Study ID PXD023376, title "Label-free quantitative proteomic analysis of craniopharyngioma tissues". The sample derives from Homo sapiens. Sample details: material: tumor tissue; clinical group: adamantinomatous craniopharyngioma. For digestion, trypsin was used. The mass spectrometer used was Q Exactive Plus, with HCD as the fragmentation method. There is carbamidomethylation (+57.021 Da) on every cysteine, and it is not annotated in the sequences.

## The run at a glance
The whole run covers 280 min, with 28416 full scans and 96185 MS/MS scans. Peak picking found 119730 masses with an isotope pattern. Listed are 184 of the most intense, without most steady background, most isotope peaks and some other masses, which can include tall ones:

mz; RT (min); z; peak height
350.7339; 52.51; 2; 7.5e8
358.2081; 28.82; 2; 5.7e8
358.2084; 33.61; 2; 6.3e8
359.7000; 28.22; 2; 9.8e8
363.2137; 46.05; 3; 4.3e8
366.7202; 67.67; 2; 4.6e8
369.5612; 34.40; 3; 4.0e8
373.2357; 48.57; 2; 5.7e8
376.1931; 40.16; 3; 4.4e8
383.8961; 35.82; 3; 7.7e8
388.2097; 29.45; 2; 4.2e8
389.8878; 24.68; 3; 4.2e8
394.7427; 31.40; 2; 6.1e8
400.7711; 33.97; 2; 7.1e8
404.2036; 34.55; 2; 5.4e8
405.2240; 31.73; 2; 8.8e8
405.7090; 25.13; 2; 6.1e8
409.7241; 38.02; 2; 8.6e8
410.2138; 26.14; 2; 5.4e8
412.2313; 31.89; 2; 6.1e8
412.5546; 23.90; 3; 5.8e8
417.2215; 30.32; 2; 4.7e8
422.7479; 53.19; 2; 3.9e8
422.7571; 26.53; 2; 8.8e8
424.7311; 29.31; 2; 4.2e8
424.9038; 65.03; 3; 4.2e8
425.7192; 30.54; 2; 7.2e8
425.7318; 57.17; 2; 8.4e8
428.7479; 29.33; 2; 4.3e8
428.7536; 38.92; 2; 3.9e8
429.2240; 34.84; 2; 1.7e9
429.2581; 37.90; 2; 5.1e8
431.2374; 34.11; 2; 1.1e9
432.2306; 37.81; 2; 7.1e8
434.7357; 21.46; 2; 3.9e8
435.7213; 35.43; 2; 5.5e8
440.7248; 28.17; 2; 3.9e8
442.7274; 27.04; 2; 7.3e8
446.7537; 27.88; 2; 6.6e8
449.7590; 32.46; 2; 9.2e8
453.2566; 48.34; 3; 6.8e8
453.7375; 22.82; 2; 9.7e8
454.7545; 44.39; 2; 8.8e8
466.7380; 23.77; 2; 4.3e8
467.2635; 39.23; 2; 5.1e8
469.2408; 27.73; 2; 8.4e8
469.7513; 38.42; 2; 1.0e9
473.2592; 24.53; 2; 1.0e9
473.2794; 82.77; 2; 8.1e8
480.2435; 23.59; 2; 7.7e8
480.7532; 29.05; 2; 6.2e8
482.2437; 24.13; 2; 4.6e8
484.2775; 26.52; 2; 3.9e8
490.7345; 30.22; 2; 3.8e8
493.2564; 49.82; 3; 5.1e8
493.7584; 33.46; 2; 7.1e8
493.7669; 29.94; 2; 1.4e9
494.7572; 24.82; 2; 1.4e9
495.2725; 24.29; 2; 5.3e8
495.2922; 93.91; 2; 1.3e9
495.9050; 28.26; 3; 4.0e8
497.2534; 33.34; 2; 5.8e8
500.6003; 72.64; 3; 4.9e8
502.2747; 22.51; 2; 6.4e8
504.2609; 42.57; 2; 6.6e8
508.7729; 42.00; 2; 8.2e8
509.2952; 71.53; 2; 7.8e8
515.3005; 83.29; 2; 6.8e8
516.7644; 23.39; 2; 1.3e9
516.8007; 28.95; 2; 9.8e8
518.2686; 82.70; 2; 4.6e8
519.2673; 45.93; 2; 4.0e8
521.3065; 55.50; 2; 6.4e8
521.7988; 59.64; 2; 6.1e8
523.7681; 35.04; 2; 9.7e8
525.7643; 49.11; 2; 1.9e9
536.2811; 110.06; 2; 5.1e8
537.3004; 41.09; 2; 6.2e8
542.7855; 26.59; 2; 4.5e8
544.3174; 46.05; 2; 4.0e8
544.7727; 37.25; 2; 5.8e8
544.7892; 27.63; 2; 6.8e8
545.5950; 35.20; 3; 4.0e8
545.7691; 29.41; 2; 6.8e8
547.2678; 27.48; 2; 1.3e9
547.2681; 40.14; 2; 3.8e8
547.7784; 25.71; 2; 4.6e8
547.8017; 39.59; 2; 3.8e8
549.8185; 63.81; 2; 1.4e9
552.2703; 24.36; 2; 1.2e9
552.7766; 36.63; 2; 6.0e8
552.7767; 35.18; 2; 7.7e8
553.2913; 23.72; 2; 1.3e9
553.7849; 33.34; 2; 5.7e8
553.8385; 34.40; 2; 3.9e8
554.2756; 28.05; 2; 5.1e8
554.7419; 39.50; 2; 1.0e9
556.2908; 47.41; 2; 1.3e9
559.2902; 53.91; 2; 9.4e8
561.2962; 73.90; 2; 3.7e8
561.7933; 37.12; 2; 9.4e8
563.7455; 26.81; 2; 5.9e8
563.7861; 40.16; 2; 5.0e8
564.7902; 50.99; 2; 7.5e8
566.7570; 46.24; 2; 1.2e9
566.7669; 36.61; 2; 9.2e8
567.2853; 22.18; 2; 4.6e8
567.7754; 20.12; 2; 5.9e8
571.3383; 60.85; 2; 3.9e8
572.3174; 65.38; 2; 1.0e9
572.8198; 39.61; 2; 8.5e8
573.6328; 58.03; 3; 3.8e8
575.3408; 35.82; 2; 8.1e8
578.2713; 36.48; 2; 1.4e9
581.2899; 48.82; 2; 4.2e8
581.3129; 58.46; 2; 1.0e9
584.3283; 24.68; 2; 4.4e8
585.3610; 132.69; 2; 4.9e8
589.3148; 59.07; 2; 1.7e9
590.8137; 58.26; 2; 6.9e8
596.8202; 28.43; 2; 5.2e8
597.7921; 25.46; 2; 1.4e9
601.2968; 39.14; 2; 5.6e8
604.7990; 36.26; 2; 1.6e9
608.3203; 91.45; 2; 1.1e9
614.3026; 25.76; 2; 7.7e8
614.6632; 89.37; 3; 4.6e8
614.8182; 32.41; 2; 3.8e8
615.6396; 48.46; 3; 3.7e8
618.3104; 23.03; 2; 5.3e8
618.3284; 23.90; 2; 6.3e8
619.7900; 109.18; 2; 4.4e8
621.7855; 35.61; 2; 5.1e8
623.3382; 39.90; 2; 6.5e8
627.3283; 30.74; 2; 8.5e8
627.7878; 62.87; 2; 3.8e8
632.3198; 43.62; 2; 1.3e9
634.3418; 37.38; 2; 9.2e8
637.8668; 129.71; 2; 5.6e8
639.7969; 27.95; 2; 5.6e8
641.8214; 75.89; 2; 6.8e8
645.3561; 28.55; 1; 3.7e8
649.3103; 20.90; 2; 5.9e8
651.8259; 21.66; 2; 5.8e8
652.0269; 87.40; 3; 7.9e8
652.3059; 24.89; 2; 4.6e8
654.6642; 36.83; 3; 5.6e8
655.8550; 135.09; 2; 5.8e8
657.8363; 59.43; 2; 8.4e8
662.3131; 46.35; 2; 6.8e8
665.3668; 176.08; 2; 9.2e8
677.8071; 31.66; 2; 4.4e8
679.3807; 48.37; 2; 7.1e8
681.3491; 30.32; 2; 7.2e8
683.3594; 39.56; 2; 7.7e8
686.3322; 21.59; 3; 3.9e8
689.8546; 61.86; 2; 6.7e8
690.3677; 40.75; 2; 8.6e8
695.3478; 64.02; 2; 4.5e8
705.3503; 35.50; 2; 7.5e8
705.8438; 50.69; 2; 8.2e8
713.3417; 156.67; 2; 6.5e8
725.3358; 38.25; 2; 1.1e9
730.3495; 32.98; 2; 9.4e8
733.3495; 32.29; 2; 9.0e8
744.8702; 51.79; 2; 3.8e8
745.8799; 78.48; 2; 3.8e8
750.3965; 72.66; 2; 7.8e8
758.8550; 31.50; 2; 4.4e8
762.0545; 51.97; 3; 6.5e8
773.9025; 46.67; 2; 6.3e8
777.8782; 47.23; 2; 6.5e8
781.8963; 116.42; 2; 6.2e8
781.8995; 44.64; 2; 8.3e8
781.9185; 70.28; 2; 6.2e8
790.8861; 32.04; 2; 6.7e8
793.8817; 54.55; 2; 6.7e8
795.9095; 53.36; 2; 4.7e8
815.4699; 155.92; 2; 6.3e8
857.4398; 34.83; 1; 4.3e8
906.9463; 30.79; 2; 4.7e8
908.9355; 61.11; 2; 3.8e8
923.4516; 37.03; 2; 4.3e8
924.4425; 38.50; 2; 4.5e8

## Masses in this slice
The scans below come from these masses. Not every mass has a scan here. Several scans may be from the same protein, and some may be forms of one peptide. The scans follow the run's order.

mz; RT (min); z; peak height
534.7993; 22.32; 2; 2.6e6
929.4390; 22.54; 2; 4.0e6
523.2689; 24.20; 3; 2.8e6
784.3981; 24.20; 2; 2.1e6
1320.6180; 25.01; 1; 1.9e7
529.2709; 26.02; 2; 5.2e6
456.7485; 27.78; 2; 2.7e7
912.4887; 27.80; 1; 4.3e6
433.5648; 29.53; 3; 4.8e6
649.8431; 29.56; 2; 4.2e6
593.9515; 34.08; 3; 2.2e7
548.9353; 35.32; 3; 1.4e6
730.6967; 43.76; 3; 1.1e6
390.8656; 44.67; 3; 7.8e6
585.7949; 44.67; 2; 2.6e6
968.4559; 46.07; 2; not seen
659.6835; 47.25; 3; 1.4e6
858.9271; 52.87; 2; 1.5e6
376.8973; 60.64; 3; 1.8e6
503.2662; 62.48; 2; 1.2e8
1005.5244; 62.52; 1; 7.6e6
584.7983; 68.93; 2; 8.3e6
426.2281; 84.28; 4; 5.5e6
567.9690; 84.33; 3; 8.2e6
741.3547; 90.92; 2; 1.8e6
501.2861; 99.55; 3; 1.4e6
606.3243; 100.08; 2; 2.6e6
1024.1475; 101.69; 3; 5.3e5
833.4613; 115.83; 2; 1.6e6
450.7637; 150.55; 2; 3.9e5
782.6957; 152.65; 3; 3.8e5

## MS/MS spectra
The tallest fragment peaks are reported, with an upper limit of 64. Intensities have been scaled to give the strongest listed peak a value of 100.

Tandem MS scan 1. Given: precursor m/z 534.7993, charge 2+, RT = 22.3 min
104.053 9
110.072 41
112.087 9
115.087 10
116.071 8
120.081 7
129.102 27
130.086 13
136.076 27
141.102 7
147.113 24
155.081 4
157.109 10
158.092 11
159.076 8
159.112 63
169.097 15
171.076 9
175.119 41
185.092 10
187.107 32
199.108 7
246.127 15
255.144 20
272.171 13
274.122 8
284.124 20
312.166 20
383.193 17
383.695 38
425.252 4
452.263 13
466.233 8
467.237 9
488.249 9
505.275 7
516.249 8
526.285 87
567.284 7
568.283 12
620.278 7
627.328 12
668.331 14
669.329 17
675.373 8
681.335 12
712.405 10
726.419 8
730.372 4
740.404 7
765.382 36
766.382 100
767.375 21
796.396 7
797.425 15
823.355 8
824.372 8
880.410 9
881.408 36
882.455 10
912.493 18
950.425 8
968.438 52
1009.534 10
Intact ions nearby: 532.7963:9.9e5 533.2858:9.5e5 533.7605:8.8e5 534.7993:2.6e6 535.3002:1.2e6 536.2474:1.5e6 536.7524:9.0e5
Shortlist:
#1 RGEVGQIGPR - near certain
Protein: Collagen alpha-1(XI) chain (COL11A1, P12107)
Labelled peaks:
104.053 9 ?
110.072 41 ?
112.087 9 immonium R-NH3
115.087 10 ?
116.071 8 ?
120.081 7 ?
129.102 27 ?
130.086 13 ?
136.076 27 ?
141.102 7 ?
147.113 24 ?
155.081 4 ?
157.109 10 y1-H2O
158.092 11 y1-NH3
159.076 8 ?
159.112 63 ?
169.097 15 ?
171.076 9 ?
175.119 41 y1
185.092 10 ?
187.107 32 ?
199.108 7 ?
246.127 15 ?
255.144 20 y2-NH3
272.171 13 y2
274.122 8 ?
284.124 20 ?
312.166 20 y3-NH3
383.193 17 ?
383.695 38 ?
425.252 4 y4-NH3
452.263 13 ?
466.233 8 ?
467.237 9 ?
488.249 9 ?
505.275 7 ?
516.249 8 ?
526.285 87 prec-NH3^2+
567.284 7 ?
568.283 12 ?
620.278 7 ?
627.328 12 b6
668.331 14 ?
669.329 17 ?
675.373 8 ?
681.335 12 ?
712.405 10 a7
726.419 8 y7
730.372 4 ?
740.404 7 b7
765.382 36 ?
766.382 100 ?
767.375 21 ?
796.396 7 ?
797.425 15 b8
823.355 8 ?
824.372 8 ?
880.410 9 ?
881.408 36 ?
882.455 10 ?
912.493 18 y9
950.425 8 ?
968.438 52 ?
1009.534 10 ?

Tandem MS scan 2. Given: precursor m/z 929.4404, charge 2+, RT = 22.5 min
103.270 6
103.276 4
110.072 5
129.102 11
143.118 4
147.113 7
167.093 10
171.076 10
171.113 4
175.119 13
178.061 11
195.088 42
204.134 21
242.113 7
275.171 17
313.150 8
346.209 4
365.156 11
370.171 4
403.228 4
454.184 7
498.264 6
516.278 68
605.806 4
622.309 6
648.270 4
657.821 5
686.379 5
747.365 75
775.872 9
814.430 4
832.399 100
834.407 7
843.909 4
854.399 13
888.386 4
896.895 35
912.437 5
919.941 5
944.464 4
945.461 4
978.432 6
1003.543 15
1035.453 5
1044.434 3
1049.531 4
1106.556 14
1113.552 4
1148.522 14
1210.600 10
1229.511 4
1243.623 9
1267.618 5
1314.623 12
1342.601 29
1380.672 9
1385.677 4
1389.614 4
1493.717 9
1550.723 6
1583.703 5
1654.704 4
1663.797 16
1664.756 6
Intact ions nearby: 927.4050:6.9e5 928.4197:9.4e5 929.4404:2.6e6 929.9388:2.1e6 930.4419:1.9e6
Shortlist:
#1 GHP(ox)GP(ox)P(ox)GPP(ox)GEQGLP(ox)GAAGK - likely
Protein: Collagen alpha-1(XI) chain (COL11A1, P12107), if the peptide is right
Labelled peaks:
103.270 6 ?
103.276 4 ?
110.072 5 immonium H
129.102 11 y1-H2O
143.118 4 int(GL-CO)
147.113 7 y1
167.093 10 a2
171.076 10 int(P(ox)G)
171.113 4 int(GL)
175.119 13 ?
178.061 11 ?
195.088 42 b2
204.134 21 y2
242.113 7 int(P(ox)GA)
275.171 17 y3
313.150 8 int(P(ox)GAA)
346.209 4 y4
365.156 11 b4
370.171 4 int(P(ox)GAAG)
403.228 4 y5
454.184 7 ?
498.264 6 ?
516.278 68 y6
605.806 4 y13^2+
622.309 6 ?
648.270 4 b7
657.821 5 ?
686.379 5 y8
747.365 75 y16^2+
775.872 9 y17^2+
814.430 4 y9
832.399 100 y18^2+
834.407 7 ?
843.909 4 ?
854.399 13 ?
888.386 4 ?
896.895 35 ?
912.437 5 ?
919.941 5 ?
944.464 4 ?
945.461 4 ?
978.432 6 ?
1003.543 15 ?
1035.453 5 ?
1044.434 3 b11
1049.531 4 ?
1106.556 14 ?
1113.552 4 y12
1148.522 14 ?
1210.600 10 y13
1229.511 4 b13
1243.623 9 ?
1267.618 5 y14
1314.623 12 ?
1342.601 29 b14
1380.672 9 y15
1385.677 4 ?
1389.614 4 ?
1493.717 9 y16
1550.723 6 y17
1583.703 5 b17
1654.704 4 ?
1663.797 16 y18
1664.756 6 ?

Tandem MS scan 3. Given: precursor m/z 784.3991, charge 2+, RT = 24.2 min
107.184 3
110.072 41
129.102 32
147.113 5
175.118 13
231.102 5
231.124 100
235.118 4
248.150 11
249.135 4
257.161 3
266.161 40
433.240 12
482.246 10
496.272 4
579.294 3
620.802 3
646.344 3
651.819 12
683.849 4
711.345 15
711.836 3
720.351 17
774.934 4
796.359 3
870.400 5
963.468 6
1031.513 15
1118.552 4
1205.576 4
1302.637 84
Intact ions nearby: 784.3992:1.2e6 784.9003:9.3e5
Shortlist:
#1 KHPSSPECLVSAQK - near certain
Protein: Nuclear mitotic apparatus protein 1 (NUMA1, Q14980)
Labelled peaks:
107.184 3 ?
110.072 41 immonium H
129.102 32 y1-H2O
147.113 5 y1
175.118 13 ?
231.102 5 ?
231.124 100 ?
235.118 4 int(HP)
248.150 11 b2-H2O
249.135 4 b2-NH3
257.161 3 y2-H2O
266.161 40 b2
433.240 12 y4
482.246 10 ?
496.272 4 ?
579.294 3 ?
620.802 3 ?
646.344 3 ?
651.819 12 y12^2+
683.849 4 ?
711.345 15 b13^2+
711.836 3 y13-NH3^2+
720.351 17 y13^2+
774.934 4 ?
796.359 3 ?
870.400 5 ?
963.468 6 ?
1031.513 15 y9
1118.552 4 y10
1205.576 4 y11
1302.637 84 y12

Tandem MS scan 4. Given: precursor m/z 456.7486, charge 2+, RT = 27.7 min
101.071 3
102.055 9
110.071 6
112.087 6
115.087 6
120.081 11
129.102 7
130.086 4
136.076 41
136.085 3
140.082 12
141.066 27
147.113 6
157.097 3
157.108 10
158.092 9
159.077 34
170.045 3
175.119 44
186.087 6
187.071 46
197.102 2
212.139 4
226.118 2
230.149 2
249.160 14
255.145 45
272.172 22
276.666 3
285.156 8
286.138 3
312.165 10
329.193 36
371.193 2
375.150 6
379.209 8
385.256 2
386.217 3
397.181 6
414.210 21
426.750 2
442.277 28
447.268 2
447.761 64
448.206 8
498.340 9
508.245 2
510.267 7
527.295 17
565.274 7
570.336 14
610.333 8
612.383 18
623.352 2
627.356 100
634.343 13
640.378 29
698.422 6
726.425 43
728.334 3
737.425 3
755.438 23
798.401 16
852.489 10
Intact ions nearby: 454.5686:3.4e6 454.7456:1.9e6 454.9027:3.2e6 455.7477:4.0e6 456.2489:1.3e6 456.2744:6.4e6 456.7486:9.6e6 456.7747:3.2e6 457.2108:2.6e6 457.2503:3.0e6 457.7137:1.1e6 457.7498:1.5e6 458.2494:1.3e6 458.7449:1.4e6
Relative to scan 1, this peptide measures about 156.10 Da lighter. Recurring here: that scan's y1, y2 and y7.
Shortlist:
#1 GEVGQIGPR - near certain
Protein: Collagen alpha-1(XI) chain (COL11A1, P12107)
Labelled peaks:
101.071 3 immonium Q
102.055 9 immonium E
110.071 6 ?
112.087 6 immonium R-NH3
115.087 6 ?
120.081 11 ?
129.102 7 int(VG-CO)
130.086 4 ?
136.076 41 ?
136.085 3 ?
140.082 12 ?
141.066 27 ?
147.113 6 ?
157.097 3 int(VG)
157.108 10 y1-H2O
158.092 9 y1-NH3
159.077 34 a2
170.045 3 ?
175.119 44 y1
186.087 6 int(GQ)
187.071 46 b2
197.102 2 ?
212.139 4 ?
226.118 2 ?
230.149 2 ?
249.160 14 ?
255.145 45 y2-NH3
272.172 22 y2
276.666 3 ?
285.156 8 int(VGQ)
286.138 3 b3
312.165 10 y3-NH3
329.193 36 y3
371.193 2 ?
375.150 6 ?
379.209 8 ?
385.256 2 ?
386.217 3 ?
397.181 6 ?
414.210 21 ?
426.750 2 ?
442.277 28 y4
447.268 2 ?
447.761 64 ?
448.206 8 ?
498.340 9 ?
508.245 2 ?
510.267 7 ?
527.295 17 ?
565.274 7 ?
570.336 14 y5
610.333 8 y6-NH3
612.383 18 ?
623.352 2 ?
627.356 100 y6
634.343 13 ?
640.378 29 ?
698.422 6 ?
726.425 43 y7
728.334 3 ?
737.425 3 ?
755.438 23 ?
798.401 16 ?
852.489 10 ?
Probable co-eluting peptide: RGAEILPR (2+, m/z 456.27): 385.256 y3, 414.210 b4, 498.340 y4, 527.295 b5, 640.378 b6, 698.422 y6, 737.425 b7, 755.438 y7

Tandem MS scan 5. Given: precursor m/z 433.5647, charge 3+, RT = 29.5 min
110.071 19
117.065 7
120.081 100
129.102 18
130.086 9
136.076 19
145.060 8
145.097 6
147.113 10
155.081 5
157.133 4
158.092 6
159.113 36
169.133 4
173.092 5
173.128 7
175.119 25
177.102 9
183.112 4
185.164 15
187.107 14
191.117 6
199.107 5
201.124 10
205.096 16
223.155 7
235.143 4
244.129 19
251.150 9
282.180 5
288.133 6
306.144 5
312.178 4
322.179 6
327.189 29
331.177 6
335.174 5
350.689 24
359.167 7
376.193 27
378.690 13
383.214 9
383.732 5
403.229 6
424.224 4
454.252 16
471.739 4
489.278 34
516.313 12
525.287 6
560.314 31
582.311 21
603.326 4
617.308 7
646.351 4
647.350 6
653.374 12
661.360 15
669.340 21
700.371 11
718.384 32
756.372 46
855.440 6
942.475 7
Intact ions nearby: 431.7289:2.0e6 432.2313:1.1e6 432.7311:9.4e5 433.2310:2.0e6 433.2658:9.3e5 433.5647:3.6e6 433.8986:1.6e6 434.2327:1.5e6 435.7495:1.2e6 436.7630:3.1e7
Shortlist:
#1 SGVLSVSSGAAAHR - near certain
Protein: Laminin subunit alpha-4 (LAMA4, Q16363)
Labelled peaks:
110.071 19 immonium H
117.065 7 a2
120.081 100 ?
129.102 18 ?
130.086 9 ?
136.076 19 ?
145.060 8 b2
145.097 6 ?
147.113 10 ?
155.081 5 ?
157.133 4 ?
158.092 6 y1-NH3
159.113 36 ?
169.133 4 ?
173.092 5 ?
173.128 7 ?
175.119 25 y1
177.102 9 ?
183.112 4 ?
185.164 15 ?
187.107 14 ?
191.117 6 ?
199.107 5 ?
201.124 10 ?
205.096 16 ?
223.155 7 ?
235.143 4 ?
244.129 19 b3
251.150 9 ?
282.180 5 ?
288.133 6 ?
306.144 5 ?
312.178 4 y2
322.179 6 ?
327.189 29 ?
331.177 6 ?
335.174 5 y7^2+
350.689 24 ?
359.167 7 ?
376.193 27 ?
378.690 13 y8^2+
383.214 9 y3
383.732 5 ?
403.229 6 ?
424.224 4 ?
454.252 16 y4
471.739 4 y10^2+
489.278 34 ?
516.313 12 ?
525.287 6 y5
560.314 31 ?
582.311 21 y6
603.326 4 ?
617.308 7 ?
646.351 4 ?
647.350 6 ?
653.374 12 ?
661.360 15 ?
669.340 21 y7
700.371 11 ?
718.384 32 ?
756.372 46 y8
855.440 6 y9
942.475 7 y10

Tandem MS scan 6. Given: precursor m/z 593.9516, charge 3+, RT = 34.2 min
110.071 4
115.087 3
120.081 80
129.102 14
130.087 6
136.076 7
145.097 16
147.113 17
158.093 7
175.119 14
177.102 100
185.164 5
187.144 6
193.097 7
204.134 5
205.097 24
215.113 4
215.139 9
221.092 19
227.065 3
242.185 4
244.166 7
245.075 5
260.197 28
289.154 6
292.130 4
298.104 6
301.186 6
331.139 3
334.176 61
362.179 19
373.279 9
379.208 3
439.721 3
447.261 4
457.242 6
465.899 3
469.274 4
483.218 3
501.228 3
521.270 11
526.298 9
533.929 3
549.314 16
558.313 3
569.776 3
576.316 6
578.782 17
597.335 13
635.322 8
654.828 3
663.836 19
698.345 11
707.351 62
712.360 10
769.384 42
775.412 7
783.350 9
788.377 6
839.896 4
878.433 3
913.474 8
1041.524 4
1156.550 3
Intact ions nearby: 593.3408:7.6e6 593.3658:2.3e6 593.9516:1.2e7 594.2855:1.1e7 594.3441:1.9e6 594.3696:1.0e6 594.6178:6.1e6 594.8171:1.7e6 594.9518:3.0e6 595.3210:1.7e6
Shortlist:
#1 GEVGQ(deam)IGPRGEDGPEGPK - toss-up
#2 EDAANNYARGHYTIGK - long shot
#3 GEVGQIGPRGEDGPEGPK selected as M+1 - long shot
Protein: Collagen alpha-1(XI) chain (COL11A1, P12107), if the peptide is right
Labelled peaks for the leading candidate:
110.071 4 ?
115.087 3 ?
120.081 80 ?
129.102 14 y1-H2O
130.087 6 y1-NH3
136.076 7 ?
145.097 16 ?
147.113 17 y1
158.093 7 ?
175.119 14 ?
177.102 100 ?
185.164 5 ?
187.144 6 ?
193.097 7 ?
204.134 5 ?
205.097 24 ?
215.113 4 ?
215.139 9 ?
221.092 19 ?
227.065 3 ?
242.185 4 ?
244.166 7 y2
245.075 5 ?
260.197 28 ?
289.154 6 ?
292.130 4 ?
298.104 6 ?
301.186 6 y3
331.139 3 ?
334.176 61 ?
362.179 19 ?
373.279 9 ?
379.208 3 ?
439.721 3 b9-NH3^2+
447.261 4 ?
457.242 6 ?
465.899 3 ?
469.274 4 ?
483.218 3 ?
501.228 3 ?
521.270 11 ?
526.298 9 ?
533.929 3 ?
549.314 16 ?
558.313 3 ?
569.776 3 y11^2+
576.316 6 ?
578.782 17 ?
597.335 13 ?
635.322 8 ?
654.828 3 y13^2+
663.836 19 ?
698.345 11 ?
707.351 62 ?
712.360 10 ?
769.384 42 ?
775.412 7 ?
783.350 9 ?
788.377 6 ?
839.896 4 ?
878.433 3 b9-NH3
913.474 8 ?
1041.524 4 ?
1156.550 3 ?

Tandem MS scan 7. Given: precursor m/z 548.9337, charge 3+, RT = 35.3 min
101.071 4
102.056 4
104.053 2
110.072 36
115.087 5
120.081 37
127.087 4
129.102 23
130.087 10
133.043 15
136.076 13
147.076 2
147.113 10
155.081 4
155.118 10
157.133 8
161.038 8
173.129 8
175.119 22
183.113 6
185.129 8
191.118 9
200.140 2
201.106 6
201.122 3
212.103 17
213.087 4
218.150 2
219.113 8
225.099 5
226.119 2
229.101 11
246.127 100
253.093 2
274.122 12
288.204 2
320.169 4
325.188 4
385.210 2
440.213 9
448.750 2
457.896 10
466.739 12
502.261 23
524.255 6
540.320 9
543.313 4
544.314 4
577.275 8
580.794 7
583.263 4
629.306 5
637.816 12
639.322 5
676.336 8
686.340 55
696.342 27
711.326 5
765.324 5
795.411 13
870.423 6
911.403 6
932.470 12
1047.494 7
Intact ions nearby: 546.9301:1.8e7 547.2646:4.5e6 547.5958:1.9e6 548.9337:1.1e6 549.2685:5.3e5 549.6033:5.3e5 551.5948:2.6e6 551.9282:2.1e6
Shortlist:
#1 CLPNLDHVGHPTER - near certain
Protein: NADH-cytochrome b5 reductase 3 (CYB5R3, P00387)
Labelled peaks:
101.071 4 ?
102.056 4 immonium E
104.053 2 ?
110.072 36 immonium H
115.087 5 ?
120.081 37 ?
127.087 4 ?
129.102 23 ?
130.087 10 ?
133.043 15 a1
136.076 13 ?
147.076 2 ?
147.113 10 ?
155.081 4 ?
155.118 10 ?
157.133 8 ?
161.038 8 ?
173.129 8 ?
175.119 22 y1
183.113 6 ?
185.129 8 ?
191.118 9 ?
200.140 2 ?
201.106 6 ?
201.122 3 ?
212.103 17 int(PN)
213.087 4 ?
218.150 2 ?
219.113 8 ?
225.099 5 int(DH-CO)
226.119 2 ?
229.101 11 ?
246.127 100 a2
253.093 2 int(DH)
274.122 12 b2
288.204 2 ?
320.169 4 ?
325.188 4 int(LPN)
385.210 2 ?
440.213 9 int(PNLD)
448.750 2 ?
457.896 10 y12^3+
466.739 12 y8^2+
502.261 23 y4
524.255 6 y9^2+
540.320 9 ?
543.313 4 ?
544.314 4 ?
577.275 8 int(PNLDH)
580.794 7 y10^2+
583.263 4 ?
629.306 5 y11-NH3^2+
637.816 12 y11^2+
639.322 5 y5
676.336 8 ?
686.340 55 y12^2+
696.342 27 y6
711.326 5 ?
765.324 5 ?
795.411 13 y7
870.423 6 ?
911.403 6 ?
932.470 12 y8
1047.494 7 y9

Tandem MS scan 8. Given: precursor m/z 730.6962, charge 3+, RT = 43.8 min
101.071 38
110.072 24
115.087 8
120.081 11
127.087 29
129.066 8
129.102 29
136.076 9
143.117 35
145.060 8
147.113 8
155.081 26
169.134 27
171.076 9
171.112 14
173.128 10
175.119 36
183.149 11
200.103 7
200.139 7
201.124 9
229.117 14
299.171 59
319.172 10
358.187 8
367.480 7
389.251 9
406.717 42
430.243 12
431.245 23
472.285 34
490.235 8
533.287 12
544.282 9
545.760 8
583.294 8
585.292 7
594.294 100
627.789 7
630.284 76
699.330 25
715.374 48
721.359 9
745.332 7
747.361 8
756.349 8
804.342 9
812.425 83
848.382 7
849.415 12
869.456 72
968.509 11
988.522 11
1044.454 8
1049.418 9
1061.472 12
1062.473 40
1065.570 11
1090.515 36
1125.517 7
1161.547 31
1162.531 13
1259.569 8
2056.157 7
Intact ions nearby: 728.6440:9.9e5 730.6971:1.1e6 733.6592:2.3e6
Shortlist:
#1 GAP(ox)GKDGEVGPSGPVGPP(ox)GLAGER - long shot
#2 GAPGKDGEVGP(ox)SGPVGPP(ox)GLAGER - long shot
Too few site-determining ions to place the modification firmly.
Protein: Collagen alpha-2(V) chain (COL5A2, P05997), if the peptide is right
Labelled peaks for the leading candidate:
101.071 38 a2
110.072 24 ?
115.087 8 ?
120.081 11 ?
127.087 29 ?
129.066 8 b2
129.102 29 ?
136.076 9 ?
143.117 35 ?
145.060 8 ?
147.113 8 ?
155.081 26 ?
169.134 27 ?
171.076 9 ?
171.112 14 ?
173.128 10 ?
175.119 36 y1
183.149 11 ?
200.103 7 ?
200.139 7 ?
201.124 9 ?
229.117 14 ?
299.171 59 int(P(ox)GK)
319.172 10 ?
358.187 8 y7^2+
367.480 7 ?
389.251 9 ?
406.717 42 y8^2+
430.243 12 ?
431.245 23 ?
472.285 34 ?
490.235 8 ?
533.287 12 y11^2+
544.282 9 ?
545.760 8 ?
583.294 8 ?
585.292 7 y6-NH3
594.294 100 ?
627.789 7 ?
630.284 76 ?
699.330 25 ?
715.374 48 y7
721.359 9 ?
745.332 7 ?
747.361 8 ?
756.349 8 ?
804.342 9 ?
812.425 83 y8
848.382 7 ?
849.415 12 ?
869.456 72 y9
968.509 11 y10
988.522 11 ?
1044.454 8 ?
1049.418 9 ?
1061.472 12 ?
1062.473 40 ?
1065.570 11 y11
1090.515 36 ?
1125.517 7 b13
1161.547 31 ?
1162.531 13 ?
1259.569 8 ?
2056.157 7 ?

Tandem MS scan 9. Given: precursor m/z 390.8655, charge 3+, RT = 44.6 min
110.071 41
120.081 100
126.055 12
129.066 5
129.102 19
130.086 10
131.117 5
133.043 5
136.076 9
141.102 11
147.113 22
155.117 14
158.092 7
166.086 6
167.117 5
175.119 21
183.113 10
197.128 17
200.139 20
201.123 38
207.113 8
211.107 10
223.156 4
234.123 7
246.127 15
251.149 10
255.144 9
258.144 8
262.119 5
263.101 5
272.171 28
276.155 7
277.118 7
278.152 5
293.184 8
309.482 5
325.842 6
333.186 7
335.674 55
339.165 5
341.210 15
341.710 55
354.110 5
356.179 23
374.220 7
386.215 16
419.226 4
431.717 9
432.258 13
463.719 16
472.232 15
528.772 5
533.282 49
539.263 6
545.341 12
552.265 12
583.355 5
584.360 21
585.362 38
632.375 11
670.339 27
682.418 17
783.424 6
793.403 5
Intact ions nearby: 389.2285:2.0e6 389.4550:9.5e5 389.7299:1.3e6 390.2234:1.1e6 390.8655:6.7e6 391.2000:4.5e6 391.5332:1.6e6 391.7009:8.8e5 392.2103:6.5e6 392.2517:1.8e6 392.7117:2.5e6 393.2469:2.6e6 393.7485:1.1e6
Shortlist:
#1 NLCLHFNPR - near certain
Protein: Galectin-1 (LGALS1, P09382)
Labelled peaks:
110.071 41 immonium H
120.081 100 immonium F
126.055 12 ?
129.066 5 ?
129.102 19 ?
130.086 10 ?
131.117 5 ?
133.043 5 immonium C(cam)
136.076 9 ?
141.102 11 ?
147.113 22 ?
155.117 14 ?
158.092 7 y1-NH3
166.086 6 ?
167.117 5 ?
175.119 21 y1
183.113 10 ?
197.128 17 ?
200.139 20 a2
201.123 38 ?
207.113 8 ?
211.107 10 b2-NH3
223.156 4 int(LH-CO)
234.123 7 int(FN-CO)
246.127 15 ?
251.149 10 int(LH)
255.144 9 y2-NH3
258.144 8 ?
262.119 5 int(FN)
263.101 5 ?
272.171 28 y2
276.155 7 ?
277.118 7 ?
278.152 5 ?
293.184 8 ?
309.482 5 ?
325.842 6 ?
333.186 7 ?
335.674 55 y5^2+
339.165 5 ?
341.210 15 ?
341.710 55 ?
354.110 5 ?
356.179 23 ?
374.220 7 ?
386.215 16 y3
419.226 4 ?
431.717 9 ?
432.258 13 ?
463.719 16 y7-NH3^2+
472.232 15 y7^2+
528.772 5 y8^2+
533.282 49 y4
539.263 6 ?
545.341 12 ?
552.265 12 ?
583.355 5 ?
584.360 21 ?
585.362 38 ?
632.375 11 ?
670.339 27 y5
682.418 17 ?
783.424 6 y6
793.403 5 ?

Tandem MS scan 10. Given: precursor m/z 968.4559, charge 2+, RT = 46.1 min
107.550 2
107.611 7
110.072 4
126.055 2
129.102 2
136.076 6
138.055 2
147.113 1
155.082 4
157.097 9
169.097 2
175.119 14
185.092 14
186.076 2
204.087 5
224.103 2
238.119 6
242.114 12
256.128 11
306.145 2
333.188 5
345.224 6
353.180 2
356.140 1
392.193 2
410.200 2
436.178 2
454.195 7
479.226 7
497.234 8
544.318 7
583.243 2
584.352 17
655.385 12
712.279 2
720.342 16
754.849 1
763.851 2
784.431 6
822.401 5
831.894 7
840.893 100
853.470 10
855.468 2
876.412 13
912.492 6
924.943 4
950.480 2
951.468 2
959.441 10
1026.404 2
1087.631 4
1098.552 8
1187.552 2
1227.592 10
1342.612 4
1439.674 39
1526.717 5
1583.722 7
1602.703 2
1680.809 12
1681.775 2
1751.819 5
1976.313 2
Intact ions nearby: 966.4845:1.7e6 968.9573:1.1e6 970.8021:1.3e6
Shortlist:
#1 SPAPGSPDEEGGAEAPAAGIR - near certain
Protein: Synemin (SYNM, O15061)
Labelled peaks:
107.550 2 ?
107.611 7 ?
110.072 4 ?
126.055 2 ?
129.102 2 ?
136.076 6 ?
138.055 2 ?
147.113 1 ?
155.082 4 int(PG)
157.097 9 a2
169.097 2 int(PA)
175.119 14 y1
185.092 14 b2
186.076 2 ?
204.087 5 ?
224.103 2 int(PGS-H2O)
238.119 6 b3-H2O
242.114 12 int(PGS)
256.128 11 b3
306.145 2 ?
333.188 5 ?
345.224 6 y3
353.180 2 b4
356.140 1 ?
392.193 2 b5-H2O
410.200 2 b5
436.178 2 ?
454.195 7 int(PGSPD)
479.226 7 b6-H2O
497.234 8 b6
544.318 7 ?
583.243 2 ?
584.352 17 y6
655.385 12 y7
712.279 2 ?
720.342 16 y15^2+
754.849 1 y16-H2O^2+
763.851 2 y16^2+
784.431 6 y8
822.401 5 ?
831.894 7 y18-H2O^2+
840.893 100 y18^2+
853.470 10 ?
855.468 2 y9
876.412 13 y19^2+
912.492 6 y10
924.943 4 y20^2+
950.480 2 ?
951.468 2 ?
959.441 10 prec-H2O^2+
1026.404 2 ?
1087.631 4 ?
1098.552 8 y12
1187.552 2 ?
1227.592 10 y13
1342.612 4 y14
1439.674 39 y15
1526.717 5 y16
1583.722 7 y17
1602.703 2 ?
1680.809 12 ?
1681.775 2 ?
1751.819 5 y19
1976.313 2 ?

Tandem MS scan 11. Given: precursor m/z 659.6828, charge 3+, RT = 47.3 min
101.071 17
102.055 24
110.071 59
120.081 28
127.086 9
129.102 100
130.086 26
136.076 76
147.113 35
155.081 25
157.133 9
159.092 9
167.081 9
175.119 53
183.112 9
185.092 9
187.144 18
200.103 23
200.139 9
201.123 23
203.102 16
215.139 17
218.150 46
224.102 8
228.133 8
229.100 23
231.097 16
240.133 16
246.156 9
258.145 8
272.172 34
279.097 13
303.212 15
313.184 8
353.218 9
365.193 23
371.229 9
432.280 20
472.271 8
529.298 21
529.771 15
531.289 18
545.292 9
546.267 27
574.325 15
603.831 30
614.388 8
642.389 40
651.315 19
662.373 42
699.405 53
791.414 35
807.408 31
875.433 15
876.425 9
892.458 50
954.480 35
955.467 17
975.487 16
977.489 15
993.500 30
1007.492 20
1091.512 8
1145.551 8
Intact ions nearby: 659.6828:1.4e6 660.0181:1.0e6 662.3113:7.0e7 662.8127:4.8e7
Shortlist:
#1 KEITGIGPSTTTETETIAK - near certain
Protein: Vacuolar protein sorting-associated protein 26A (VPS26A, O75436)
Labelled peaks:
101.071 17 ?
102.055 24 immonium E
110.071 59 ?
120.081 28 ?
127.086 9 ?
129.102 100 y1-H2O
130.086 26 y1-NH3
136.076 76 ?
147.113 35 y1
155.081 25 ?
157.133 9 ?
159.092 9 ?
167.081 9 ?
175.119 53 ?
183.112 9 ?
185.092 9 ?
187.144 18 ?
200.103 23 ?
200.139 9 y2-H2O
201.123 23 y2-NH3
203.102 16 ?
215.139 17 ?
218.150 46 y2
224.102 8 ?
228.133 8 b4-NH3^2+
229.100 23 ?
231.097 16 ?
240.133 16 b2-H2O
246.156 9 ?
258.145 8 b2
272.172 34 ?
279.097 13 ?
303.212 15 ?
313.184 8 b6-NH3^2+
353.218 9 b3-H2O
365.193 23 ?
371.229 9 b3
432.280 20 y4
472.271 8 b4
529.298 21 b5
529.771 15 ?
531.289 18 ?
545.292 9 ?
546.267 27 ?
574.325 15 ?
603.831 30 ?
614.388 8 a6
642.389 40 b6
651.315 19 ?
662.373 42 y6
699.405 53 b7
791.414 35 y7
807.408 31 ?
875.433 15 y8-NH3
876.425 9 ?
892.458 50 y8
954.480 35 ?
955.467 17 ?
975.487 16 y9-H2O
977.489 15 ?
993.500 30 y9
1007.492 20 ?
1091.512 8 ?
1145.551 8 ?

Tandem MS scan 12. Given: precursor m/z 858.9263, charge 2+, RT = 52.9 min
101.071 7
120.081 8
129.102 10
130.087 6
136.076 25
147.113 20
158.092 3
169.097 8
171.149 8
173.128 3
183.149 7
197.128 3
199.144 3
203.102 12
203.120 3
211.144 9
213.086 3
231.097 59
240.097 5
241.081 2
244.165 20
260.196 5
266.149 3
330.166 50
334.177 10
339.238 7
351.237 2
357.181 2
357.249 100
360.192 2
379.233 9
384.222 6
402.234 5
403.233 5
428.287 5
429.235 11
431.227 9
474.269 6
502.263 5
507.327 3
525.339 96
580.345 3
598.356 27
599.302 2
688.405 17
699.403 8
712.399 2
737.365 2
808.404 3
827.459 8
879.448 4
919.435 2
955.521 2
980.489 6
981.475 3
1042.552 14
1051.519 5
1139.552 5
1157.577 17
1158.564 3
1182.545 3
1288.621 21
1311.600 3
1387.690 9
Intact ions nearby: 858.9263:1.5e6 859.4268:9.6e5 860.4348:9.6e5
Shortlist:
#1 TEVVMN(deam)SQQTPVGTPK - near certain
Protein: Paralemmin-1 (PALM, O75781)
Labelled peaks:
101.071 7 immonium Q
120.081 8 ?
129.102 10 y1-H2O
130.087 6 y1-NH3
136.076 25 ?
147.113 20 y1
158.092 3 ?
169.097 8 ?
171.149 8 int(VV-CO)
173.128 3 ?
183.149 7 ?
197.128 3 int(PV)
199.144 3 int(VV)
203.102 12 a2
203.120 3 ?
211.144 9 ?
213.086 3 b2-H2O
231.097 59 b2
240.097 5 ?
241.081 2 ?
244.165 20 y2
260.196 5 ?
266.149 3 ?
330.166 50 b3
334.177 10 ?
339.238 7 ?
351.237 2 ?
357.181 2 ?
357.249 100 ?
360.192 2 ?
379.233 9 ?
384.222 6 y4-H2O
402.234 5 y4
403.233 5 ?
428.287 5 ?
429.235 11 b4
431.227 9 ?
474.269 6 ?
502.263 5 ?
507.327 3 ?
525.339 96 ?
580.345 3 y6-H2O
598.356 27 y6
599.302 2 ?
688.405 17 ?
699.403 8 y7
712.399 2 ?
737.365 2 ?
808.404 3 y15^2+
827.459 8 y8
879.448 4 ?
919.435 2 ?
955.521 2 y9
980.489 6 ?
981.475 3 ?
1042.552 14 y10
1051.519 5 ?
1139.552 5 ?
1157.577 17 y11
1158.564 3 ?
1182.545 3 ?
1288.621 21 y12
1311.600 3 ?
1387.690 9 y13

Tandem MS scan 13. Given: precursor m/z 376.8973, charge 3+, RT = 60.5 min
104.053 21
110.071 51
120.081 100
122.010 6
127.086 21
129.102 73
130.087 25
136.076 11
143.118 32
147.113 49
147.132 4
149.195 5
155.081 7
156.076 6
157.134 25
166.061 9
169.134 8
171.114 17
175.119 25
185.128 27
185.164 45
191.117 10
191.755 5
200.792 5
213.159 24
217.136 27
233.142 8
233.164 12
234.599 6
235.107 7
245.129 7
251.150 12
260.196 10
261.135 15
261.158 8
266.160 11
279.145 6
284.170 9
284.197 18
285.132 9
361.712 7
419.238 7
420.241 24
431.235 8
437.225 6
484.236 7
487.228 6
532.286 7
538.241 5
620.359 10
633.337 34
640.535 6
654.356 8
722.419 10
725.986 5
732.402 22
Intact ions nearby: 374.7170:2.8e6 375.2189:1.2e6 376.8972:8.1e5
Shortlist:
#1 LAVLVTTFHK - near certain
Protein: Protein S100-A2 (S100A2, P29034)
Labelled peaks:
104.053 21 ?
110.071 51 immonium H
120.081 100 immonium F
122.010 6 ?
127.086 21 ?
129.102 73 y1-H2O
130.087 25 y1-NH3
136.076 11 ?
143.118 32 ?
147.113 49 y1
147.132 4 ?
149.195 5 ?
155.081 7 ?
156.076 6 ?
157.134 25 a2
166.061 9 ?
169.134 8 ?
171.114 17 ?
175.119 25 ?
185.128 27 b2
185.164 45 ?
191.117 10 ?
191.755 5 ?
200.792 5 ?
213.159 24 ?
217.136 27 ?
233.142 8 ?
233.164 12 ?
234.599 6 ?
235.107 7 ?
245.129 7 ?
251.150 12 ?
260.196 10 ?
261.135 15 ?
261.158 8 ?
266.160 11 y2-H2O
279.145 6 ?
284.170 9 y2
284.197 18 b3
285.132 9 ?
361.712 7 ?
419.238 7 ?
420.241 24 ?
431.235 8 y3
437.225 6 ?
484.236 7 ?
487.228 6 int(TTFH)
532.286 7 y4
538.241 5 ?
620.359 10 ?
633.337 34 y5
640.535 6 ?
654.356 8 ?
722.419 10 ?
725.986 5 ?
732.402 22 y6

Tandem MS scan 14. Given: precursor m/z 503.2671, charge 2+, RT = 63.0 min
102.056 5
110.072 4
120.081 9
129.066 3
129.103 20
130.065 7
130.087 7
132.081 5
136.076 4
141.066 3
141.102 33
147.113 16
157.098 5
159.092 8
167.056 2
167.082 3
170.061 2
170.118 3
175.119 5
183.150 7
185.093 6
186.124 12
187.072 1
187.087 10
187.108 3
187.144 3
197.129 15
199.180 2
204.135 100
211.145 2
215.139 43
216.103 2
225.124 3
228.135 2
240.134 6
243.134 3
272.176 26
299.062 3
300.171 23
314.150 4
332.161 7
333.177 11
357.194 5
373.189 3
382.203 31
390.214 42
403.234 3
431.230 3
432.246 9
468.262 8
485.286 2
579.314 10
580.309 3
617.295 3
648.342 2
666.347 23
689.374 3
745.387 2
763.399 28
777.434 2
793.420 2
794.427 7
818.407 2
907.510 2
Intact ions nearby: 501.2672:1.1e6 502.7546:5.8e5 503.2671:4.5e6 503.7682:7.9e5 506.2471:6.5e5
Shortlist:
#1 ELPSFVGEK - very likely
#2 ELPSFVEGK - long shot
The order of two neighbouring residues is in doubt.
Protein: Protein S100-A2 (S100A2, P29034)
Labelled peaks for the leading candidate:
102.056 5 a1
110.072 4 ?
120.081 9 immonium F
129.066 3 ?
129.103 20 y1-H2O
130.065 7 ?
130.087 7 y1-NH3
132.081 5 ?
136.076 4 ?
141.066 3 ?
141.102 33 ?
147.113 16 y1
157.098 5 ?
159.092 8 ?
167.056 2 ?
167.082 3 ?
170.061 2 ?
170.118 3 ?
175.119 5 ?
183.150 7 ?
185.093 6 ?
186.124 12 ?
187.072 1 ?
187.087 10 ?
187.108 3 ?
187.144 3 ?
197.129 15 ?
199.180 2 ?
204.135 100 ?
211.145 2 ?
215.139 43 a2
216.103 2 ?
225.124 3 b2-H2O
228.135 2 ?
240.134 6 ?
243.134 3 b2
272.176 26 ?
299.062 3 ?
300.171 23 ?
314.150 4 int(PSF-H2O)
332.161 7 int(PSF)
333.177 11 y3
357.194 5 ?
373.189 3 ?
382.203 31 y7^2+
390.214 42 ?
403.234 3 ?
431.230 3 int(PSFV)
432.246 9 y4
468.262 8 ?
485.286 2 ?
579.314 10 y5
580.309 3 ?
617.295 3 int(PSFVGE)
648.342 2 y6-H2O
666.347 23 y6
689.374 3 ?
745.387 2 y7-H2O
763.399 28 y7
777.434 2 ?
793.420 2 ?
794.427 7 ?
818.407 2 ?
907.510 2 ?

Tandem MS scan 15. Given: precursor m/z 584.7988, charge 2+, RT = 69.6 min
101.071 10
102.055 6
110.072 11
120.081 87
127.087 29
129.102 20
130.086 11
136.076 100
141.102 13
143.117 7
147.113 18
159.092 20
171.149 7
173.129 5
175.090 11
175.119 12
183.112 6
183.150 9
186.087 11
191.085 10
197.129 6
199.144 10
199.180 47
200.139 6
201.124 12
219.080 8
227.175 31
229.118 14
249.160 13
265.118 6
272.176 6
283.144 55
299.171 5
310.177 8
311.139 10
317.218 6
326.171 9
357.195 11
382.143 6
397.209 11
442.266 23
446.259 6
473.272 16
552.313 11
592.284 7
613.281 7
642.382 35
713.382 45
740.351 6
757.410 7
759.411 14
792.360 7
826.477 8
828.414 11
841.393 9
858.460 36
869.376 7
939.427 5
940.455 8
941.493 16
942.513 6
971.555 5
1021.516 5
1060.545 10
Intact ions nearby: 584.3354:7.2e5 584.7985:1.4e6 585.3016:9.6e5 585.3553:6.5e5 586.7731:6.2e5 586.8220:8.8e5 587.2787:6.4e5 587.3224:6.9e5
Shortlist:
#1 FYTDPVEAVK - near certain
Protein: Succinyl-CoA:3-ketoacid coenzyme A transferase 1, mitochondrial (OXCT1, P55809)
Labelled peaks:
101.071 10 ?
102.055 6 immonium E
110.072 11 ?
120.081 87 immonium F
127.087 29 ?
129.102 20 y1-H2O
130.086 11 y1-NH3
136.076 100 immonium Y
141.102 13 ?
143.117 7 ?
147.113 18 y1
159.092 20 ?
171.149 7 ?
173.129 5 ?
175.090 11 ?
175.119 12 ?
183.112 6 ?
183.150 9 ?
186.087 11 ?
191.085 10 ?
197.129 6 ?
199.144 10 ?
199.180 47 ?
200.139 6 ?
201.124 12 ?
219.080 8 ?
227.175 31 ?
229.118 14 ?
249.160 13 ?
265.118 6 ?
272.176 6 ?
283.144 55 a2
299.171 5 ?
310.177 8 ?
311.139 10 b2
317.218 6 y3
326.171 9 int(PVE)
357.195 11 ?
382.143 6 ?
397.209 11 int(PVEA)
442.266 23 ?
446.259 6 y4
473.272 16 ?
552.313 11 ?
592.284 7 ?
613.281 7 ?
642.382 35 y6
713.382 45 ?
740.351 6 ?
757.410 7 y7
759.411 14 ?
792.360 7 ?
826.477 8 ?
828.414 11 ?
841.393 9 ?
858.460 36 y8
869.376 7 ?
939.427 5 ?
940.455 8 ?
941.493 16 ?
942.513 6 ?
971.555 5 ?
1021.516 5 y9
1060.545 10 ?

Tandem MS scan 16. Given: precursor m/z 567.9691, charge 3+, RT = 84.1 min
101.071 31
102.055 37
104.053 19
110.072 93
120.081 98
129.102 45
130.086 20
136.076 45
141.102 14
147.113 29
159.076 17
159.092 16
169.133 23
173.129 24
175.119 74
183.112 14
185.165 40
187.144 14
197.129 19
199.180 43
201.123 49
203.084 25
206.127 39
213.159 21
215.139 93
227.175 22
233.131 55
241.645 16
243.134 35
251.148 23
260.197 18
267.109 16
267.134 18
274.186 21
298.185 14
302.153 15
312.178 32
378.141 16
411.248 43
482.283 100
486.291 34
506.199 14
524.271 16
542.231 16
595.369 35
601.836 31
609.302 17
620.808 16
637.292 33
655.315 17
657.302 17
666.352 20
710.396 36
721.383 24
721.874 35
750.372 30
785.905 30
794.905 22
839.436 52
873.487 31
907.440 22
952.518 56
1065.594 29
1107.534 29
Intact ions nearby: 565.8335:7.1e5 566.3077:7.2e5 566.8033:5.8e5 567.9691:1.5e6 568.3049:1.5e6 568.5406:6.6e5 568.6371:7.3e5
Shortlist:
#1 LEQEHLLEDIAHVR - near certain
Protein: Neurofilament heavy polypeptide (NEFH, P12036)
Labelled peaks:
101.071 31 immonium Q
102.055 37 immonium E
104.053 19 ?
110.072 93 immonium H
120.081 98 ?
129.102 45 ?
130.086 20 ?
136.076 45 ?
141.102 14 ?
147.113 29 ?
159.076 17 ?
159.092 16 ?
169.133 23 ?
173.129 24 ?
175.119 74 y1
183.112 14 ?
185.165 40 ?
187.144 14 ?
197.129 19 ?
199.180 43 int(LL-CO)
201.123 49 ?
203.084 25 ?
206.127 39 y3^2+
213.159 21 ?
215.139 93 a2
227.175 22 int(LL)
233.131 55 y4-NH3^2+
241.645 16 y4^2+
243.134 35 b2
251.148 23 int(HL)
260.197 18 ?
267.109 16 int(EH)
267.134 18 ?
274.186 21 y2
298.185 14 y5^2+
302.153 15 ?
312.178 32 ?
378.141 16 ?
411.248 43 y3
482.283 100 y4
486.291 34 ?
506.199 14 ?
524.271 16 ?
542.231 16 ?
595.369 35 y5
601.836 31 y10^2+
609.302 17 a5
620.808 16 ?
637.292 33 b5
655.315 17 ?
657.302 17 ?
666.352 20 y11^2+
710.396 36 y6
721.383 24 y12-H2O^2+
721.874 35 y12-NH3^2+
750.372 30 b6
785.905 30 y13-H2O^2+
794.905 22 y13^2+
839.436 52 y7
873.487 31 ?
907.440 22 ?
952.518 56 y8
1065.594 29 y9
1107.534 29 b9

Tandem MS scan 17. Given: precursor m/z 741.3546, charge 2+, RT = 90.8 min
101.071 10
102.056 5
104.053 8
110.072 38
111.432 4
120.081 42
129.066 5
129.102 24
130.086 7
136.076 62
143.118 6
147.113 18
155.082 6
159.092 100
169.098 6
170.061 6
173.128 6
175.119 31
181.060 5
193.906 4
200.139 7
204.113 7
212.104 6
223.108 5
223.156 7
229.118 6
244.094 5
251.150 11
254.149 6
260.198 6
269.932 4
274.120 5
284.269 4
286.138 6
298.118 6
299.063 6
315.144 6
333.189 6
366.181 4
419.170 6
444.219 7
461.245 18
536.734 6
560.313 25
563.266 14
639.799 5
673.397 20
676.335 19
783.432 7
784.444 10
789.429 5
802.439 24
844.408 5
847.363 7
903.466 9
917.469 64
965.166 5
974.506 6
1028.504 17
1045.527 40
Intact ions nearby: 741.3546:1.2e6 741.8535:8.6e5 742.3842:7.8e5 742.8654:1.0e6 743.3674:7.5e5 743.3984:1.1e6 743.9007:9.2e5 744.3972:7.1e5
Shortlist:
#1 YSWQDEIVQGTR - near certain
Protein: Synemin (SYNM, O15061)
Labelled peaks:
101.071 10 immonium Q
102.056 5 immonium E
104.053 8 ?
110.072 38 ?
111.432 4 ?
120.081 42 ?
129.066 5 ?
129.102 24 ?
130.086 7 ?
136.076 62 immonium Y
143.118 6 ?
147.113 18 ?
155.082 6 ?
159.092 100 immonium W
169.098 6 ?
170.061 6 ?
173.128 6 ?
175.119 31 y1
181.060 5 ?
193.906 4 ?
200.139 7 ?
204.113 7 ?
212.104 6 ?
223.108 5 a2
223.156 7 ?
229.118 6 ?
244.094 5 int(QD)
251.150 11 ?
254.149 6 ?
260.198 6 ?
269.932 4 ?
274.120 5 int(SW)
284.269 4 ?
286.138 6 ?
298.118 6 ?
299.063 6 ?
315.144 6 int(WQ)
333.189 6 y3
366.181 4 ?
419.170 6 b3-H2O
444.219 7 y4-NH3
461.245 18 y4
536.734 6 ?
560.313 25 y5
563.266 14 ?
639.799 5 ?
673.397 20 y6
676.335 19 ?
783.432 7 ?
784.444 10 ?
789.429 5 ?
802.439 24 y7
844.408 5 ?
847.363 7 ?
903.466 9 ?
917.469 64 y8
965.166 5 ?
974.506 6 ?
1028.504 17 y9-NH3
1045.527 40 y9

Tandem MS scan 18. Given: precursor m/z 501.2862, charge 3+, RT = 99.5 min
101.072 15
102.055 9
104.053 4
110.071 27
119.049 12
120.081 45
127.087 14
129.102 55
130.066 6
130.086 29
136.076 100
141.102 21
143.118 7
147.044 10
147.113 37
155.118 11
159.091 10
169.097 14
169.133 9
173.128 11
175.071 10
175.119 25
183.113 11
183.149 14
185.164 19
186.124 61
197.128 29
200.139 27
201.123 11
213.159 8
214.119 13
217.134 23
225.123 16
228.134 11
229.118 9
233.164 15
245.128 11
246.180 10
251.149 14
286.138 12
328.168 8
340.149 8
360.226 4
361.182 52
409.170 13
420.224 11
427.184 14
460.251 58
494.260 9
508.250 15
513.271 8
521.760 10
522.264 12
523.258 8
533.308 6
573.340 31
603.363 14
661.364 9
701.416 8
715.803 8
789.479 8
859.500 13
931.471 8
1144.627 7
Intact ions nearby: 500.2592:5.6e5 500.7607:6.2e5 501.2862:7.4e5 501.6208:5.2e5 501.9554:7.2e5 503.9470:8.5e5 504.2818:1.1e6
Shortlist: no confident match

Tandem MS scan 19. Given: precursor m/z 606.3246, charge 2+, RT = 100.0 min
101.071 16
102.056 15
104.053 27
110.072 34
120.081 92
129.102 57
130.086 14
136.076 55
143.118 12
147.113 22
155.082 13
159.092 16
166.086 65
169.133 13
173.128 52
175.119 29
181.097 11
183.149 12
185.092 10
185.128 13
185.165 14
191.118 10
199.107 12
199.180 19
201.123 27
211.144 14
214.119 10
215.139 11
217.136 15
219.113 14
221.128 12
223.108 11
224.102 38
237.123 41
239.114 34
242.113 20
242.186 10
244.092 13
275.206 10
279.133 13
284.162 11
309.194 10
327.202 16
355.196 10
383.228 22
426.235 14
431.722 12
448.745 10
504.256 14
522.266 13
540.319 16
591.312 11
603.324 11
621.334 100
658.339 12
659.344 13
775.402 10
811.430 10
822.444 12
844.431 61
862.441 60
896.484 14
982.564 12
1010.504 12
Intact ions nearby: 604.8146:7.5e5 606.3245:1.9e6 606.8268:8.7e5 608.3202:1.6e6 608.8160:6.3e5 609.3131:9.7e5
Shortlist:
#1 THPSVVPGSIAF - near certain
Protein: Vesicle-fusing ATPase (NSF, P46459)
Labelled peaks:
101.071 16 ?
102.056 15 ?
104.053 27 ?
110.072 34 immonium H
120.081 92 immonium F
129.102 57 ?
130.086 14 ?
136.076 55 ?
143.118 12 ?
147.113 22 ?
155.082 13 ?
159.092 16 ?
166.086 65 y1
169.133 13 ?
173.128 52 ?
175.119 29 ?
181.097 11 ?
183.149 12 ?
185.092 10 ?
185.128 13 ?
185.165 14 ?
191.118 10 ?
199.107 12 ?
199.180 19 ?
201.123 27 ?
211.144 14 ?
214.119 10 ?
215.139 11 ?
217.136 15 ?
219.113 14 y2-H2O
221.128 12 ?
223.108 11 ?
224.102 38 int(PGS-H2O)
237.123 41 y2
239.114 34 b2
242.113 20 int(PGS)
242.186 10 ?
244.092 13 ?
275.206 10 ?
279.133 13 ?
284.162 11 int(PSV)
309.194 10 ?
327.202 16 ?
355.196 10 int(PGSI)
383.228 22 int(PSVV)
426.235 14 int(PGSIA)
431.722 12 b9^2+
448.745 10 ?
504.256 14 b5-H2O
522.266 13 b5
540.319 16 ?
591.312 11 y6
603.324 11 b6-H2O
621.334 100 b6
658.339 12 ?
659.344 13 ?
775.402 10 b8
811.430 10 ?
822.444 12 ?
844.431 61 b9-H2O
862.441 60 b9
896.484 14 ?
982.564 12 ?
1010.504 12 ?

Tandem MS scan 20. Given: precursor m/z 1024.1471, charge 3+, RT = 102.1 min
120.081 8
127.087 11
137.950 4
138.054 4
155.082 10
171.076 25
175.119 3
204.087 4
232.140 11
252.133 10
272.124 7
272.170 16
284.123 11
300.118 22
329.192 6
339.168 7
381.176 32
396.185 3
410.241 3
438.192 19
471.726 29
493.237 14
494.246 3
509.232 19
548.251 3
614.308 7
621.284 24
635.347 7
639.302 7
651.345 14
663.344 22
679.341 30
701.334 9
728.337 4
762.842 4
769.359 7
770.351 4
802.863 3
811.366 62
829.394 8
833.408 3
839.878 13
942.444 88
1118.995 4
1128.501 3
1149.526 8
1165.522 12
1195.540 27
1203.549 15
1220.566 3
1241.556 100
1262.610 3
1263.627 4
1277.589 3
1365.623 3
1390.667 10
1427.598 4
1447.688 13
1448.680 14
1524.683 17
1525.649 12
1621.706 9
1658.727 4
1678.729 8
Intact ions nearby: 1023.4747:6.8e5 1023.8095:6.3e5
Shortlist: unidentified

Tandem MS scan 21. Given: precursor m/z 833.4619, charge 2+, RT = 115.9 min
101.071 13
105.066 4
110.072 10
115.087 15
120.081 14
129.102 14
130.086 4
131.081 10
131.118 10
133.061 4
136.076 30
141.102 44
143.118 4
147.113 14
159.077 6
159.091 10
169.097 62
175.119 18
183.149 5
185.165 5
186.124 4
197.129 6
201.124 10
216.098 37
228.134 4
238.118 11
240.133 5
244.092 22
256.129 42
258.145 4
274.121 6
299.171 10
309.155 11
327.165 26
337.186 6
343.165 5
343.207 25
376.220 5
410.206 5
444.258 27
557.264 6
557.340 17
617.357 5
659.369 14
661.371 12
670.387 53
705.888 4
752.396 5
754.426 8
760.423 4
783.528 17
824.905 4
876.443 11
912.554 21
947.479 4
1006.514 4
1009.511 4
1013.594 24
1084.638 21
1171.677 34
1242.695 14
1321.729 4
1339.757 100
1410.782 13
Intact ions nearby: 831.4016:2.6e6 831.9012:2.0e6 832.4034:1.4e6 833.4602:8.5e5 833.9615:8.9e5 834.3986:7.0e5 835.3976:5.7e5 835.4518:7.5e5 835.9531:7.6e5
Shortlist:
#1 SAPAPASATEILLTPAR - near certain
Protein: Integral membrane protein 2C (ITM2C, Q9NQX7)
Labelled peaks:
101.071 13 ?
105.066 4 ?
110.072 10 ?
115.087 15 ?
120.081 14 ?
129.102 14 ?
130.086 4 ?
131.081 10 a2
131.118 10 ?
133.061 4 ?
136.076 30 ?
141.102 44 int(AP-CO)
143.118 4 ?
147.113 14 ?
159.077 6 b2
159.091 10 ?
169.097 62 int(AP)
175.119 18 y1
183.149 5 ?
185.165 5 ?
186.124 4 ?
197.129 6 ?
201.124 10 ?
216.098 37 ?
228.134 4 a3
238.118 11 b3-H2O
240.133 5 int(APA)
244.092 22 ?
256.129 42 b3
258.145 4 ?
274.121 6 ?
299.171 10 a4
309.155 11 b4-H2O
327.165 26 b4
337.186 6 int(APAP)
343.165 5 ?
343.207 25 y3
376.220 5 ?
410.206 5 ?
444.258 27 y4
557.264 6 ?
557.340 17 y5
617.357 5 ?
659.369 14 ?
661.371 12 y13-H2O^2+
670.387 53 y13^2+
705.888 4 y14^2+
752.396 5 ?
754.426 8 y15^2+
760.423 4 ?
783.528 17 ?
824.905 4 ?
876.443 11 ?
912.554 21 y8
947.479 4 ?
1006.514 4 ?
1009.511 4 ?
1013.594 24 y9
1084.638 21 y10
1171.677 34 y11
1242.695 14 y12
1321.729 4 y13-H2O
1339.757 100 y13
1410.782 13 y14

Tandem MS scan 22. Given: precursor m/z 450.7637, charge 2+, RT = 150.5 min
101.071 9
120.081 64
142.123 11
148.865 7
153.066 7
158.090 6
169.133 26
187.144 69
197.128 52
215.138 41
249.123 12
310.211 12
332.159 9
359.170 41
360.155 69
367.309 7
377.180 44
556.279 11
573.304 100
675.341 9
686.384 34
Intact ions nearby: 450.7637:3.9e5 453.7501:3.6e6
Shortlist: unassigned

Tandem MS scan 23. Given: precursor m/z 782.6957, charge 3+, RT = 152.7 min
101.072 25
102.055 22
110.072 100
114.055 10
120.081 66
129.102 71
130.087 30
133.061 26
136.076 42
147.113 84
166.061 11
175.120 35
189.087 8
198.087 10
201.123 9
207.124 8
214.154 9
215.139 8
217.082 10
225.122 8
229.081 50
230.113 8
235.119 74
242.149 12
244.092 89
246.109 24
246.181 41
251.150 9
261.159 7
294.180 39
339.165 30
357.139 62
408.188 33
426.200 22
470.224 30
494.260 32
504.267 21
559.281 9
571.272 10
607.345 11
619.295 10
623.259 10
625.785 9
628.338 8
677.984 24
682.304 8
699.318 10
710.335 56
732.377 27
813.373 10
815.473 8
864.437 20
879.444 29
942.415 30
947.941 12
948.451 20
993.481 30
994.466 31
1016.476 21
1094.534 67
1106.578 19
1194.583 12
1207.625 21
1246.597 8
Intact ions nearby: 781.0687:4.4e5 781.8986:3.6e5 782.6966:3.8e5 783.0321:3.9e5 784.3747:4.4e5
Shortlist: not identified

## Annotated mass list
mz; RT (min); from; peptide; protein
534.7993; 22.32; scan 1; RGEVGQIGPR; COL11A1
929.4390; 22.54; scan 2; GHP(ox)GP(ox)P(ox)GPP(ox)GEQGLP(ox)GAAGK (uncertain); COL11A1, if the peptide is right
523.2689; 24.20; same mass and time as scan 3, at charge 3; KHPSSPECLVSAQK; NUMA1
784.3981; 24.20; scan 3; KHPSSPECLVSAQK; NUMA1
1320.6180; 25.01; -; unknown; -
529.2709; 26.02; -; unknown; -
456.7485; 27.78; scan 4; GEVGQIGPR; COL11A1
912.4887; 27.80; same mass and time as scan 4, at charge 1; GEVGQIGPR; COL11A1
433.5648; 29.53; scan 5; SGVLSVSSGAAAHR; LAMA4
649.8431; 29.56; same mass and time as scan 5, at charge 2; SGVLSVSSGAAAHR; LAMA4
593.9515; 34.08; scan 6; GEVGQ(deam)IGPRGEDGPEGPK (only a guess); COL11A1, if the peptide is right
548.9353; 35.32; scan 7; CLPNLDHVGHPTER; CYB5R3
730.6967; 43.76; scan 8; GAP(ox)GKDGEVGPSGPVGPP(ox)GLAGER (only a guess); COL5A2, if the peptide is right
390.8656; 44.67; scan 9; NLCLHFNPR; LGALS1
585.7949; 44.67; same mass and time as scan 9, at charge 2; NLCLHFNPR; LGALS1
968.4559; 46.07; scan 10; SPAPGSPDEEGGAEAPAAGIR; SYNM
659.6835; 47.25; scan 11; KEITGIGPSTTTETETIAK; VPS26A
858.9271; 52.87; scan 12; TEVVMN(deam)SQQTPVGTPK; PALM
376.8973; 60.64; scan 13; LAVLVTTFHK; S100A2
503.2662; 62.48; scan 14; ELPSFVGEK; S100A2
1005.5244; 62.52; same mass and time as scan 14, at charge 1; ELPSFVGEK; S100A2
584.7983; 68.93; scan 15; FYTDPVEAVK; OXCT1
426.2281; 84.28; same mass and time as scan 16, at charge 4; LEQEHLLEDIAHVR; NEFH
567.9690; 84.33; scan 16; LEQEHLLEDIAHVR; NEFH
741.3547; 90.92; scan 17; YSWQDEIVQGTR; SYNM
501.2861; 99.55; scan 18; unknown; -
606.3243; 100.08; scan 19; THPSVVPGSIAF; NSF
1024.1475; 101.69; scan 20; unknown; -
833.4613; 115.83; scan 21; SAPAPASATEILLTPAR; ITM2C
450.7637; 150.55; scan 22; unknown; -
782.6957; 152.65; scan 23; unknown; -

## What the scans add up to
- Scans 1 and 4: 2 peptides of Collagen alpha-1(XI) chain (COL11A1, P12107). These scans cover residues 798-807 of its 1806 residues. Scans 2 and 6 may belong here too.
- Scans 10 and 17: 2 peptides of Synemin (SYNM, O15061). These scans cover residues 863-874 and 1044-1064 of its 1565 residues.
- Scans 13 and 14: 2 peptides of Protein S100-A2 (S100A2, P29034). These scans cover residues 10-19 and 42-50 of its 98 residues.